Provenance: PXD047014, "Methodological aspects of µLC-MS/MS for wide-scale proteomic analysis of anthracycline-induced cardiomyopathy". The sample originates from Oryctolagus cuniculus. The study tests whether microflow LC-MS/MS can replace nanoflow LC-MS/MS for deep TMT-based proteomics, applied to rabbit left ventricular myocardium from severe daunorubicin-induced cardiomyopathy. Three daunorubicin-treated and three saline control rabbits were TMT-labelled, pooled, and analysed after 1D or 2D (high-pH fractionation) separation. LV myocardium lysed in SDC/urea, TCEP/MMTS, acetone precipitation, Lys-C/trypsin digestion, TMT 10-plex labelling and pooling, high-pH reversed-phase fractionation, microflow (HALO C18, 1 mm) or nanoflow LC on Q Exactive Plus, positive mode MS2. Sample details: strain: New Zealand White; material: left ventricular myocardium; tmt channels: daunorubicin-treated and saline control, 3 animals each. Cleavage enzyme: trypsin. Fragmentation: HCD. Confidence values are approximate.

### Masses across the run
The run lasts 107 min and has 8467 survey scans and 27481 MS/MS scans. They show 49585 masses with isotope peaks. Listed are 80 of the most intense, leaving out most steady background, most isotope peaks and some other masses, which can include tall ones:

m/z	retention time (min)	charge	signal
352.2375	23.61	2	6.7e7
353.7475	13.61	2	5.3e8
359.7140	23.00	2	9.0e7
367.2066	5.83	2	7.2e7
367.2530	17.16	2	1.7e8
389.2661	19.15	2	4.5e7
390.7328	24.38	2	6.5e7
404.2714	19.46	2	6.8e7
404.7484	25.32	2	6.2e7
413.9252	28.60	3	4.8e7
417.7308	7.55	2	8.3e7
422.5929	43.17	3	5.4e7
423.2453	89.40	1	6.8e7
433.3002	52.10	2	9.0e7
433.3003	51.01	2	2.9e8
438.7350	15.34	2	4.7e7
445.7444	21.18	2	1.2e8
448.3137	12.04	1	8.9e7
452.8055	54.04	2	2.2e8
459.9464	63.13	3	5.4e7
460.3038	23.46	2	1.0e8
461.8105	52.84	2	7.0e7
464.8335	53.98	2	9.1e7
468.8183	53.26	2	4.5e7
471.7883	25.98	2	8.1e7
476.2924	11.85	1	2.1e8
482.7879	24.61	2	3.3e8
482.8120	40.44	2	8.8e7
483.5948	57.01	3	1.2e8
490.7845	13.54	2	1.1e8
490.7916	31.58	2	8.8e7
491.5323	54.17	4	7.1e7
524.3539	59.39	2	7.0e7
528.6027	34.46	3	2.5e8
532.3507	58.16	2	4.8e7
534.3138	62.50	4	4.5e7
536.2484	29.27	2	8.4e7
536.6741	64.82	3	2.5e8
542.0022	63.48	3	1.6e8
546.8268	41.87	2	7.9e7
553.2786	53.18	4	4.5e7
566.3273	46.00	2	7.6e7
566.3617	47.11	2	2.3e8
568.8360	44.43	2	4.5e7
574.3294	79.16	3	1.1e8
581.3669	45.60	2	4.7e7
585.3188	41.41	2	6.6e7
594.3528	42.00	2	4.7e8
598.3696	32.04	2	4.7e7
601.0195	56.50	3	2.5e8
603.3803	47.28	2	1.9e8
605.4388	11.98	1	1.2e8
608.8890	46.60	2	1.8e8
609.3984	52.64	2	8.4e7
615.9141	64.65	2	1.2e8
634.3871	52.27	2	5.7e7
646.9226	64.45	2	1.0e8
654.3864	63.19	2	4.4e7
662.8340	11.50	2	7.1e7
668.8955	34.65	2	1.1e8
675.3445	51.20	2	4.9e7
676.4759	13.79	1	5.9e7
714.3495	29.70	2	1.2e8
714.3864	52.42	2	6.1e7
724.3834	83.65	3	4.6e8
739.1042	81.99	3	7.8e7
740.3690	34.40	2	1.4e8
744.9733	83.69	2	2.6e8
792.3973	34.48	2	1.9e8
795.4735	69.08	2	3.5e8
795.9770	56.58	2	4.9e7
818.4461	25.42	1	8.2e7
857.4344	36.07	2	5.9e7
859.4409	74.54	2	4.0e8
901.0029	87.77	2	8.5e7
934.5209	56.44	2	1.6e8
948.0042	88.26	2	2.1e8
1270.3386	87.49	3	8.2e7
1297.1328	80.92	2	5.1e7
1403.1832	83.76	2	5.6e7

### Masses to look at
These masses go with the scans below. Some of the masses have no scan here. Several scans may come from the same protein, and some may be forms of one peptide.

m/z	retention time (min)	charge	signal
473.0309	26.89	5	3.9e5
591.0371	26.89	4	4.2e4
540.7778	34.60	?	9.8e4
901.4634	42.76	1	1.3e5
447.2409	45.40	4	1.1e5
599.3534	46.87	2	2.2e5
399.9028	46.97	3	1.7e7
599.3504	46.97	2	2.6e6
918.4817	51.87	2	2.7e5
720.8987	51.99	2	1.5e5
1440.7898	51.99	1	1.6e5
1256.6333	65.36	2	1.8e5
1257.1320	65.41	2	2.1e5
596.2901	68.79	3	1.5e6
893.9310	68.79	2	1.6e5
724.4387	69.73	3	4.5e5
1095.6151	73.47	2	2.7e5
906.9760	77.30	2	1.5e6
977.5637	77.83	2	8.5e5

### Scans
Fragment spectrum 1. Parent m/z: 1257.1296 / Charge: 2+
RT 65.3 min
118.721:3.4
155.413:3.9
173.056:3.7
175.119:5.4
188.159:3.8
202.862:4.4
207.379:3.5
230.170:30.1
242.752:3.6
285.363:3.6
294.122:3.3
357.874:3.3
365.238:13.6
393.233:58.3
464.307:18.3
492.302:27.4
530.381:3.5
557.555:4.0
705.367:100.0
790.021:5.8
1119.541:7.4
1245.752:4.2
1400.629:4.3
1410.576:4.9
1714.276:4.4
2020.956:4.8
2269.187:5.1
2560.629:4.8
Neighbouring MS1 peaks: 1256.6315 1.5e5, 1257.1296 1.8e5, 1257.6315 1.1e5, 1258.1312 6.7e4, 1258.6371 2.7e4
Putative IDs:
* (+229.16)-YVPGTSGSSNTLPTTDPFTGAGR selected as M+1 | 60%
* another sequence or form | 40%
Ion assignments: y1 (175.119), y7 (705.367), y11 (1119.541), y21 (2020.956), b1 (393.233), b2 (492.302), a1 (365.238), a2 (464.307), cleaved tag (230.170)

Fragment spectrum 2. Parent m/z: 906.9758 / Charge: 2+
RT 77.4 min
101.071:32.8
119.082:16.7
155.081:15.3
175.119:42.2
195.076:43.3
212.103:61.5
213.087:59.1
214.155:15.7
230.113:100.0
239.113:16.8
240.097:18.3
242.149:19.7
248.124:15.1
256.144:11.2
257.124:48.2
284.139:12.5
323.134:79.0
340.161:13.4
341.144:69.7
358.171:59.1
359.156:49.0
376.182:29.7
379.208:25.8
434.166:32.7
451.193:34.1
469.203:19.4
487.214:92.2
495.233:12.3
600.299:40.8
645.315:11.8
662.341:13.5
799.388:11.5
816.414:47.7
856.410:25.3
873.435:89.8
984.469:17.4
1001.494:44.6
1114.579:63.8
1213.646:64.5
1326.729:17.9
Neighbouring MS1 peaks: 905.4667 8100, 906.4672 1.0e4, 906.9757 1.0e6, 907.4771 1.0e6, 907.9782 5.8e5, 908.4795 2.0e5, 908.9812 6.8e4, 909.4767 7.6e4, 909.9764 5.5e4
Putative IDs:
* (+42.01)-STQQIVLQGPGPWGFR | 99%
Ion assignments: y1 (175.119), y3 (379.208), y5 (662.341), y7 (816.414), y8 (873.435), y9 (1001.494), y10 (1114.579), y11 (1213.646), y12 (1326.729), b3 (359.156), b4 (487.214), b5 (600.299), y5-NH3 (645.315), y7-NH3 (799.388), y8-NH3 (856.410), y9-NH3 (984.469), b2-H2O (213.087), b3-H2O (341.144), b4-H2O (469.203), int. GP (155.081), int. GPG (212.103), int. QI-CO (214.155), int. TQ (230.113), int. QI (242.149), int. PW-CO (256.144), int. QQ (257.124), int. PW (284.139), int. QGPG (340.161), int. TQQ (358.171), int. PGPWG (495.233), imm. Q (101.071)

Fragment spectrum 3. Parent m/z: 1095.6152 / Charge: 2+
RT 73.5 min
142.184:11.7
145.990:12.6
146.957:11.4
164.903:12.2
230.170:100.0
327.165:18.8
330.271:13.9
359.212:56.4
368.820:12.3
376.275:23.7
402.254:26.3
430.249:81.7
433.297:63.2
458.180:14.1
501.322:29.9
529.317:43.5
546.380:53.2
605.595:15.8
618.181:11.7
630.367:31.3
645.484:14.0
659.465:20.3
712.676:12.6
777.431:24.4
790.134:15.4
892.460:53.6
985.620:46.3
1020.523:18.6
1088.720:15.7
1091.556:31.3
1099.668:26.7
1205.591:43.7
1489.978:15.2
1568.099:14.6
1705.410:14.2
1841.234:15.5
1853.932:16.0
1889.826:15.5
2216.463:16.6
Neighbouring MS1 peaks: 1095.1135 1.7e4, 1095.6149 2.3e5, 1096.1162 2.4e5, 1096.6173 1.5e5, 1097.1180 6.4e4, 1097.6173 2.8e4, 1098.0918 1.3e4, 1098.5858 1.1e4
Putative IDs:
* (+229.16)-EAVTFDQANPTQILGK(+229.16) | 99%
Ion assignments: y1 (376.275), y2 (433.297), y3 (546.380), y4 (659.465), y7 (985.620), y8 (1099.668), b1 (359.212), b2 (430.249), b3 (529.317), b4 (630.367), b5 (777.431), b6 (892.460), b7 (1020.523), b8 (1091.556), b9 (1205.591), a2 (402.254), a3 (501.322), int. PTQ (327.165), cleaved tag (230.170)

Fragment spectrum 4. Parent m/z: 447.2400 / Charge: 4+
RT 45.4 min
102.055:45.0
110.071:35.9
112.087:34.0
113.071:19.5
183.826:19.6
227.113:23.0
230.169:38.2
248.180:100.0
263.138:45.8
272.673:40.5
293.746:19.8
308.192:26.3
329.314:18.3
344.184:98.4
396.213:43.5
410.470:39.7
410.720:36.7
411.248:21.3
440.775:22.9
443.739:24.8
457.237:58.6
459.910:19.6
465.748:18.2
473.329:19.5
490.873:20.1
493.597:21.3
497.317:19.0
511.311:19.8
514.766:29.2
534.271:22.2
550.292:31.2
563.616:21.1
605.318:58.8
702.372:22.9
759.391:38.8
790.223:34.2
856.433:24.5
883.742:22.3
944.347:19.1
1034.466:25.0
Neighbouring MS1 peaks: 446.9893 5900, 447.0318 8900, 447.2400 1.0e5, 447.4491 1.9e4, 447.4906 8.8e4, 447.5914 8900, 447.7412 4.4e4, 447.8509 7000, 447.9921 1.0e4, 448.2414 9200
Putative IDs:
* (+229.16)-RGEDSRPGPWRPF | 99%
Ion assignments: y2 (263.138), y4 (605.318), y5 (702.372), y6 (759.391), y9(2+) (550.292), b4(2+) (344.184), b6(2+) (465.748), b6-NH3(2+) (457.237), b8-NH3(2+) (534.271), imm. E (102.055), imm. R-NH3 (112.087), cleaved tag (230.169)

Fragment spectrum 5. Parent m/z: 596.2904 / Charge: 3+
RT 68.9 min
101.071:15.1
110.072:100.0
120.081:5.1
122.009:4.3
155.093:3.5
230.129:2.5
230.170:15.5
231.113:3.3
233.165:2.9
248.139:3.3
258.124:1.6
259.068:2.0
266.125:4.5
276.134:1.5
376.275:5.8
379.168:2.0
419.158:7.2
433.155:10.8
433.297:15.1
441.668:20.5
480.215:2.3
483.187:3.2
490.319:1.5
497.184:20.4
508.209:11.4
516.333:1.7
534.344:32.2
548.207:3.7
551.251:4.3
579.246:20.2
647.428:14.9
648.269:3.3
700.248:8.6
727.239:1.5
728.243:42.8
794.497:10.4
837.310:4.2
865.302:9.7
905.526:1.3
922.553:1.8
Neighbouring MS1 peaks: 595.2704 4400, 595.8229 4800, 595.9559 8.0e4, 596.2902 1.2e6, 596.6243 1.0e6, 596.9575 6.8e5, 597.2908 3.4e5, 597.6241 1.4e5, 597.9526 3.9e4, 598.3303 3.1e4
Putative IDs:
* (+229.16)-C(+45.99)EAC(+45.99)HQFITGK(+229.16) | 99%
Ion assignments: y1 (376.275), y2 (433.297), y3 (534.344), y4 (647.428), y5 (794.497), y6 (922.553), b1 (379.168), b2 (508.209), b3 (579.246), b4 (728.243), b5 (865.302), b5(2+) (433.155), b6(2+) (497.184), y3-H2O (516.333), y6-NH3 (905.526), a2 (480.215), a3 (551.251), a4 (700.248), a5 (837.310), int. QF-CO (248.139), int. HQ (266.125), int. QF (276.134), imm. Q (101.071), imm. H (110.072), imm. F (120.081), cleaved tag (230.170)

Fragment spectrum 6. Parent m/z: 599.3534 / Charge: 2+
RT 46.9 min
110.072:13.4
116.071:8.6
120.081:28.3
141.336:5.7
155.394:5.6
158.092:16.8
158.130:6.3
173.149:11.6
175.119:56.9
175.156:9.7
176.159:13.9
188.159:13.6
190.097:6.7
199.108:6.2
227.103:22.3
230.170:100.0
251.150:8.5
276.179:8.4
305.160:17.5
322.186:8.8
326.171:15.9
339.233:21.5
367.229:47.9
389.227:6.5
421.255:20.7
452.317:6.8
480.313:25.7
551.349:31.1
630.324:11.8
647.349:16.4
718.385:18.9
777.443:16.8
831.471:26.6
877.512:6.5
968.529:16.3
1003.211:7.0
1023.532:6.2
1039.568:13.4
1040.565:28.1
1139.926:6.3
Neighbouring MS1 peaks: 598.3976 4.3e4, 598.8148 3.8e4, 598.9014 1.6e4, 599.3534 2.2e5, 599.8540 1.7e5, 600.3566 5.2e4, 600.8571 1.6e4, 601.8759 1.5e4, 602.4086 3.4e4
Putative IDs:
* (+229.16)-HLAPEVFR | 99%
Ion assignments: y1 (175.119), y2 (322.186), y3 (421.255), y5 (647.349), y6 (718.385), y7 (831.471), b1 (367.229), b2 (480.313), b3 (551.349), b5 (777.443), b5(2+) (389.227), y1-NH3 (158.092), y2-NH3 (305.160), y5-NH3 (630.324), a1 (339.233), a2 (452.317), int. PE-CO (199.108), int. PE (227.103), int. PEV (326.171), imm. H (110.072), imm. F (120.081), cleaved tag (230.170)

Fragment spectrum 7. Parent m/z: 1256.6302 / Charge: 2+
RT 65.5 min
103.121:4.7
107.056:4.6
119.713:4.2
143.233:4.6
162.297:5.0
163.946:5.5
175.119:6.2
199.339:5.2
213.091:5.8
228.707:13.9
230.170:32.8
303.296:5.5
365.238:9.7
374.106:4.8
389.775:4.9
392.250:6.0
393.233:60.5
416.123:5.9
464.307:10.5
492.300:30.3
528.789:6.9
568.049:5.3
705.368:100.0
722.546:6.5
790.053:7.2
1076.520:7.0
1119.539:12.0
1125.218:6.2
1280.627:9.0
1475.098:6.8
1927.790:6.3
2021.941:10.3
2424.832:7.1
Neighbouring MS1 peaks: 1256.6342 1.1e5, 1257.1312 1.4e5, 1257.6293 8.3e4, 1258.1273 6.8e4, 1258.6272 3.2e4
Putative IDs:
* (+229.16)-YVPGTSGSSNTLPTTDPFTGAGR | 90%
Ion assignments: y1 (175.119), y7 (705.368), y11 (1119.539), b1 (393.233), b2 (492.300), b11 (1280.627), a1 (365.238), a2 (464.307), cleaved tag (230.170)

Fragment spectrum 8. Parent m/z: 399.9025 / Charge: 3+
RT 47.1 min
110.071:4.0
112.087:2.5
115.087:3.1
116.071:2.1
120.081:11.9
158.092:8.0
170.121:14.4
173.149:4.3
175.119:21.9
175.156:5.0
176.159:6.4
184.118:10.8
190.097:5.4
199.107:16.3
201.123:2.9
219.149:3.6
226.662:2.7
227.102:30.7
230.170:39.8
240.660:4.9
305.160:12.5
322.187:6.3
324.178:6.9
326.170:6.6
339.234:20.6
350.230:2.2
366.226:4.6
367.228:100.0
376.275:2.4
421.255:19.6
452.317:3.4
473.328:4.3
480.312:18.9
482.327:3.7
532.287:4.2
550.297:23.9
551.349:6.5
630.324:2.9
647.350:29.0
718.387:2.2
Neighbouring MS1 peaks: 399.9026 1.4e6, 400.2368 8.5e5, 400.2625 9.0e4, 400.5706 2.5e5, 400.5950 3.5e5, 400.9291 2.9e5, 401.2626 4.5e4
Same neutral mass as scan 6, in a different charge state and at about the same time. Recurring here: that scan's b1, b2, b3, y1, y2, y3, y5 and y6.
Putative IDs:
* (+229.16)-HLAPEVFR | 99%
Ion assignments: y1 (175.119), y2 (322.187), y3 (421.255), y4 (550.297), y5 (647.350), y5(2+) (324.178), y6 (718.387), b1 (367.228), b1(2+) (184.118), b2 (480.312), b2(2+) (240.660), b3 (551.349), y1-NH3 (158.092), y2-NH3 (305.160), y4-H2O (532.287), y5-NH3 (630.324), a1 (339.234), a2 (452.317), int. PE-CO (199.107), int. PE (227.102), int. PEV (326.170), imm. H (110.071), imm. R-NH3 (112.087), imm. F (120.081), cleaved tag (230.170)

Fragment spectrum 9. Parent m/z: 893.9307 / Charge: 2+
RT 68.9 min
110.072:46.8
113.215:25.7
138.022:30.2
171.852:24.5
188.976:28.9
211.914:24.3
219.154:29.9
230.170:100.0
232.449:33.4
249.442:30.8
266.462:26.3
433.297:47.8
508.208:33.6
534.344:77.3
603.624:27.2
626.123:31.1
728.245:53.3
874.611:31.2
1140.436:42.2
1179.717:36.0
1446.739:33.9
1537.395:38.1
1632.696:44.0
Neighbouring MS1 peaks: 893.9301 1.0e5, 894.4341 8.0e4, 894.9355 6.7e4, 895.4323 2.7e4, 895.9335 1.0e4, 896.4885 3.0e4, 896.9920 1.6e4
Same neutral mass as scan 5, in a different charge state and at about the same time. Shared peaks include scan 5's b2, b4, y2 and y3.
Putative IDs:
* (+229.16)-C(+45.99)EAC(+45.99)HQFITGK(+229.16) | 99%
Ion assignments: y2 (433.297), y3 (534.344), b2 (508.208), b4 (728.245), b7 (1140.436), imm. H (110.072), cleaved tag (230.170)

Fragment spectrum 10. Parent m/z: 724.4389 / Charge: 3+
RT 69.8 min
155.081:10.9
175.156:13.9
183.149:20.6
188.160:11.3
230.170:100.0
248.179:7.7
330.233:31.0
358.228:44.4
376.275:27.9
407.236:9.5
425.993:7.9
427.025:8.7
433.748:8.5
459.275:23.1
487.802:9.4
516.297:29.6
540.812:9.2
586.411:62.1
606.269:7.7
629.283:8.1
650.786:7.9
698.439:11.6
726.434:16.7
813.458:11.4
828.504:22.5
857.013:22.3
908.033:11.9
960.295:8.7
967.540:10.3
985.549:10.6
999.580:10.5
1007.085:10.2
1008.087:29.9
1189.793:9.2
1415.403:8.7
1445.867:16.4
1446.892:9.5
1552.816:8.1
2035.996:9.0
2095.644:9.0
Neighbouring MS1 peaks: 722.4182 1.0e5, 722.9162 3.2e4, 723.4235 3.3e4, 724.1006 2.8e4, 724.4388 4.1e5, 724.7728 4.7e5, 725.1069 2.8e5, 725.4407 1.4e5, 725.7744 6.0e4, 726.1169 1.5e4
Putative IDs:
* (+229.16)-QTGPISATLVMTRPIK(+229.16) | 99%
Ion assignments: y1 (376.275), y3 (586.411), y6(2+) (487.802), y11 (1445.867), y13(2+) (828.504), y14(2+) (857.013), b1 (358.228), b2 (459.275), b3 (516.297), b5 (726.434), b6 (813.458), b8 (985.549), b8-H2O (967.540), a1 (330.233), a5 (698.439), int. GP (155.081), cleaved tag (230.170)

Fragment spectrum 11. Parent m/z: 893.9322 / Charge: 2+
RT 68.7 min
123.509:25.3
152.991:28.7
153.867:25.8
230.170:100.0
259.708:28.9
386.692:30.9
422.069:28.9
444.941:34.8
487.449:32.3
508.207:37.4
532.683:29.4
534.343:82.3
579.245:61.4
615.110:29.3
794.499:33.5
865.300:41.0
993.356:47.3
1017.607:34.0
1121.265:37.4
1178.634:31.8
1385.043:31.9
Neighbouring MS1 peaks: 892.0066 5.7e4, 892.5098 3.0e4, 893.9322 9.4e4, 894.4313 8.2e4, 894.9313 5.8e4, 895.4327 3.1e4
The same neutral mass as scan 5, in a different charge state and at about the same time. The peaks in common include scan 5's b2, b3, b5, y3 and y5.
Putative IDs:
* (+229.16)-C(+45.99)EAC(+45.99)HQFITGK(+229.16) | 99%
Ion assignments: y3 (534.343), y5 (794.499), b2 (508.207), b3 (579.245), b5 (865.300), b6 (993.356), cleaved tag (230.170)

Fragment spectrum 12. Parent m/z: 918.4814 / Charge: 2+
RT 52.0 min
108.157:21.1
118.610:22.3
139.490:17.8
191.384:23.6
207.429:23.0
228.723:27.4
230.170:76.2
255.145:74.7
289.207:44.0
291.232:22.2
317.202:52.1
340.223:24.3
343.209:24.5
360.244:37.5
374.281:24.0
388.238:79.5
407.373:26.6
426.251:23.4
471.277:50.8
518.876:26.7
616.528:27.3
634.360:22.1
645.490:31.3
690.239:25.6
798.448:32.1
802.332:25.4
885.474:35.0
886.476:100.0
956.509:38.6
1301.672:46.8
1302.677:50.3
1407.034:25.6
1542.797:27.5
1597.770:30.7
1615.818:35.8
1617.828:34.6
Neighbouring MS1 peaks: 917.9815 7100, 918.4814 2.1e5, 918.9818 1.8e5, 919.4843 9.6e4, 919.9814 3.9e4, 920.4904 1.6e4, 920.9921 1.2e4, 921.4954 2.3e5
Putative IDs:
* (+229.16)-SAM(+15.99)PFTASPASVTAPR | 90%
Ion assignments: y3 (343.209), y8 (798.448), y9 (885.474), y10 (956.509), y13 (1301.672), b1 (317.202), b2 (388.238), y2-NH3 (255.145), y4-H2O (426.251), b3-CH4SO (471.277), a1 (289.207), a2 (360.244), p-CH4SO(2+) (886.476), cleaved tag (230.170), y13 iso1 (1302.677)

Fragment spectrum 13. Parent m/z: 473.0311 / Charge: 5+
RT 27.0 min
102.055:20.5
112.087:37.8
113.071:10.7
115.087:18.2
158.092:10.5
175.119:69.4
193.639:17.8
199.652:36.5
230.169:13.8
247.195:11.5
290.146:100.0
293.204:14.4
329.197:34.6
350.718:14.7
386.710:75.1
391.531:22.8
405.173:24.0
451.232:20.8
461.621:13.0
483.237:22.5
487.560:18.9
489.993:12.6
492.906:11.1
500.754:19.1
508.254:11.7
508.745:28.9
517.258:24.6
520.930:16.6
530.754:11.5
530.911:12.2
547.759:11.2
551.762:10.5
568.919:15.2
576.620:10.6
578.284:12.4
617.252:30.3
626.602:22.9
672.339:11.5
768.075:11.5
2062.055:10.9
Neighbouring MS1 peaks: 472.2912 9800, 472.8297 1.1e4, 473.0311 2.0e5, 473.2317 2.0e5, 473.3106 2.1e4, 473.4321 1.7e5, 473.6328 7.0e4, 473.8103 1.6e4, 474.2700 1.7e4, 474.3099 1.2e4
Putative IDs:
* (+229.16)-RVGDDEDRESSLRPDDDR | 99%
Ion assignments: y1 (175.119), y2 (290.146), y3 (405.173), y5 (617.252), y9(2+) (530.754), y12(3+) (487.560), y14(3+) (568.919), b1(2+) (193.639), b4(2+) (329.197), b5(2+) (386.710), b6(2+) (451.232), b7(2+) (508.745), b8(3+) (391.531), y1-NH3 (158.092), b8-NH3(2+) (578.284), imm. E (102.055), imm. R-NH3 (112.087), cleaved tag (230.169)

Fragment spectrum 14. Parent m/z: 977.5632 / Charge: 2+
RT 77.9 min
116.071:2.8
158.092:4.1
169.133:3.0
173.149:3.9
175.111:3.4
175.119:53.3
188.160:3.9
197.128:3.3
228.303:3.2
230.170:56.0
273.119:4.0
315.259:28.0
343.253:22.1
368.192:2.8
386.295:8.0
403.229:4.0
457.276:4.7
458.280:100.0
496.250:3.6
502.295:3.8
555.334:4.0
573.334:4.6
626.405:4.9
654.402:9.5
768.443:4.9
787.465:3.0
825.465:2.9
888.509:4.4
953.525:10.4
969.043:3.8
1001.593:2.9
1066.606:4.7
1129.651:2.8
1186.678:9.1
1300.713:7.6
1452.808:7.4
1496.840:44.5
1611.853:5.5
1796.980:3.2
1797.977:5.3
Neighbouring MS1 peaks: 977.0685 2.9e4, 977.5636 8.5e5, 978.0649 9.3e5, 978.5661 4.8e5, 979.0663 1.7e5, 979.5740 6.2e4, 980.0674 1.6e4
Putative IDs:
* (+229.16)-IDPVNGQITTIAVLDR | 99%
Ion assignments: y1 (175.119), y3 (403.229), y4 (502.295), y5 (573.334), y7 (787.465), y8 (888.509), y9 (1001.593), y10 (1129.651), y11 (1186.678), y12 (1300.713), y14 (1496.840), y15 (1611.853), b1 (343.253), b2 (458.280), b3 (555.334), b4 (654.402), b5 (768.443), b6 (825.465), b7 (953.525), b8 (1066.606), b12 (1452.808), y1-NH3 (158.092), y2-NH3 (273.119), a1 (315.259), a4 (626.405), p-NH3(2+) (969.043), int. PV-CO (169.133), int. PV (197.128), int. PVNG (368.192), int. PVNGQ (496.250), cleaved tag (230.170)

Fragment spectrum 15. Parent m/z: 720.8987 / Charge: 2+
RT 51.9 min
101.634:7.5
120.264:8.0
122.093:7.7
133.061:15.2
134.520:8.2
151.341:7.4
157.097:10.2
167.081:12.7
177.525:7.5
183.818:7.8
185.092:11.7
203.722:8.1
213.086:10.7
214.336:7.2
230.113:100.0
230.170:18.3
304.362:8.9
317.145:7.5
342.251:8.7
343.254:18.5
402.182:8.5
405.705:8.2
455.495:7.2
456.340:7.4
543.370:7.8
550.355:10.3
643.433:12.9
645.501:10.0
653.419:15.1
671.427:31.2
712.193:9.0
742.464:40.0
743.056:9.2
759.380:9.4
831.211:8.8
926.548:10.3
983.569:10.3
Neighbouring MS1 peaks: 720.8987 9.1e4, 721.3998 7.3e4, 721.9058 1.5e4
Putative IDs:
* (+229.16)-ILSQAPSTPSPN | 99%
Ion assignments: y1 (133.061), y2 (230.113), y3 (317.145), b1 (343.254), b2 (456.340), b3 (543.370), b4 (671.427), b5 (742.464), b7 (926.548), y2-NH3 (213.086), b4-H2O (653.419), a4 (643.433), int. PS-CO (157.097), int. PS-H2O (167.081), int. PS (185.092), cleaved tag (230.170)

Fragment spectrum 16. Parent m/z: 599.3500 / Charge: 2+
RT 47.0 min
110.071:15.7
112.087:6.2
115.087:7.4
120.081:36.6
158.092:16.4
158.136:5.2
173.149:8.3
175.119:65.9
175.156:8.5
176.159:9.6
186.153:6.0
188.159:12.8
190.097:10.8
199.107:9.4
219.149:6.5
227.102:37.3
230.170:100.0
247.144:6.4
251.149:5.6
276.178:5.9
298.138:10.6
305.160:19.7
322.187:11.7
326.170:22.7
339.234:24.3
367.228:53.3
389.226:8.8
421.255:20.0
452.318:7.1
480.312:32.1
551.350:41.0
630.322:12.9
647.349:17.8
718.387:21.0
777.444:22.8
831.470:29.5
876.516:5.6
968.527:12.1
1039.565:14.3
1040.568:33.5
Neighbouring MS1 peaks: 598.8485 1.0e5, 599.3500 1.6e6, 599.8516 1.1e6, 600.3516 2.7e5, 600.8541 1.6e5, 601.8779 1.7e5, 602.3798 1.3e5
Same neutral mass as scan 8, at another charge and at about the same time. The peaks in common include that scan's b1, b2, b3, y1, y2, y3, y5 and y6.
Putative IDs:
* (+229.16)-HLAPEVFR | 99%
Ion assignments: y1 (175.119), y2 (322.187), y3 (421.255), y5 (647.349), y6 (718.387), y7 (831.470), b1 (367.228), b2 (480.312), b3 (551.350), b5 (777.444), b5(2+) (389.226), b6 (876.516), y1-NH3 (158.092), y2-NH3 (305.160), y5-NH3 (630.322), a1 (339.234), a2 (452.318), int. PE-CO (199.107), int. VF-CO (219.149), int. PE (227.102), int. VF (247.144), int. APE (298.138), int. PEV (326.170), imm. H (110.071), imm. R-NH3 (112.087), imm. F (120.081), cleaved tag (230.170)

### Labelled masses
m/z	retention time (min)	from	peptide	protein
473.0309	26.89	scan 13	(+229.16)-RVGDDEDRESSLRPDDDR	EIF3A
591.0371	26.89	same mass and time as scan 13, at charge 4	(+229.16)-RVGDDEDRESSLRPDDDR	EIF3A
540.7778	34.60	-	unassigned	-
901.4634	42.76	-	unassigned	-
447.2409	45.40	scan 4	(+229.16)-RGEDSRPGPWRPF	EIF3A
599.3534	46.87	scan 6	(+229.16)-HLAPEVFR	ABLIM1
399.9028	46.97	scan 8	(+229.16)-HLAPEVFR	ABLIM1
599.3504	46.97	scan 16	(+229.16)-HLAPEVFR	ABLIM1
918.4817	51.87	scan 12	(+229.16)-SAM(+15.99)PFTASPASVTAPR	PDLIM1
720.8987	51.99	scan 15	(+229.16)-ILSQAPSTPSPN	CDH2
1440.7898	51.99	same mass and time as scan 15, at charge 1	(+229.16)-ILSQAPSTPSPN	CDH2
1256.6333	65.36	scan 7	(+229.16)-YVPGTSGSSNTLPTTDPFTGAGR	PLAA
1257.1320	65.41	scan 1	(+229.16)-YVPGTSGSSNTLPTTDPFTGAGR selected as M+1 (uncertain)	PLAA, if the peptide is right
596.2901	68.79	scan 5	(+229.16)-C(+45.99)EAC(+45.99)HQFITGK(+229.16)	ABLIM1
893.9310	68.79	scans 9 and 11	(+229.16)-C(+45.99)EAC(+45.99)HQFITGK(+229.16)	ABLIM1
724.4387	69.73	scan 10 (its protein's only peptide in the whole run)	(+229.16)-QTGPISATLVMTRPIK(+229.16)	FBLN5 (rests on one peptide)
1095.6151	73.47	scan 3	(+229.16)-EAVTFDQANPTQILGK(+229.16)	PLAA
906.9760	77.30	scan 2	(+42.01)-STQQIVLQGPGPWGFR	PDLIM1
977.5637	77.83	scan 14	(+229.16)-IDPVNGQITTIAVLDR	CDH2

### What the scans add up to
- Scans 2 and 12: 2 peptides of PDZ and LIM domain 1 (PDLIM1, G1T5T8). These scans cover residues 2-17 and 123-138 of its 330 residues.
- Scans 3 and 7: 2 peptides of Phospholipase A-2-activating protein (PLAA, G1T9I3). These scans cover residues 477-499 and 539-554 of its 795 residues. Scan 1 may belong here too.
- Scans 4 and 13: 2 peptides of Eukaryotic translation initiation factor 3 subunit A (EIF3A, G1SMZ5). These scans cover residues 939-956 and 1130-1142 of its 1362 residues.
- Scans 5, 6, 8, 9, 11 and 16: 2 peptides of Actin binding LIM protein 1 (ABLIM1, G1U0Q0). These scans cover residues 285-295 and 796-803 of its 831 residues.
- Scans 14 and 15: 2 peptides of Cadherin-2 (CDH2, B7NZB4). These scans cover residues 288-299 and 526-541 of its 886 residues.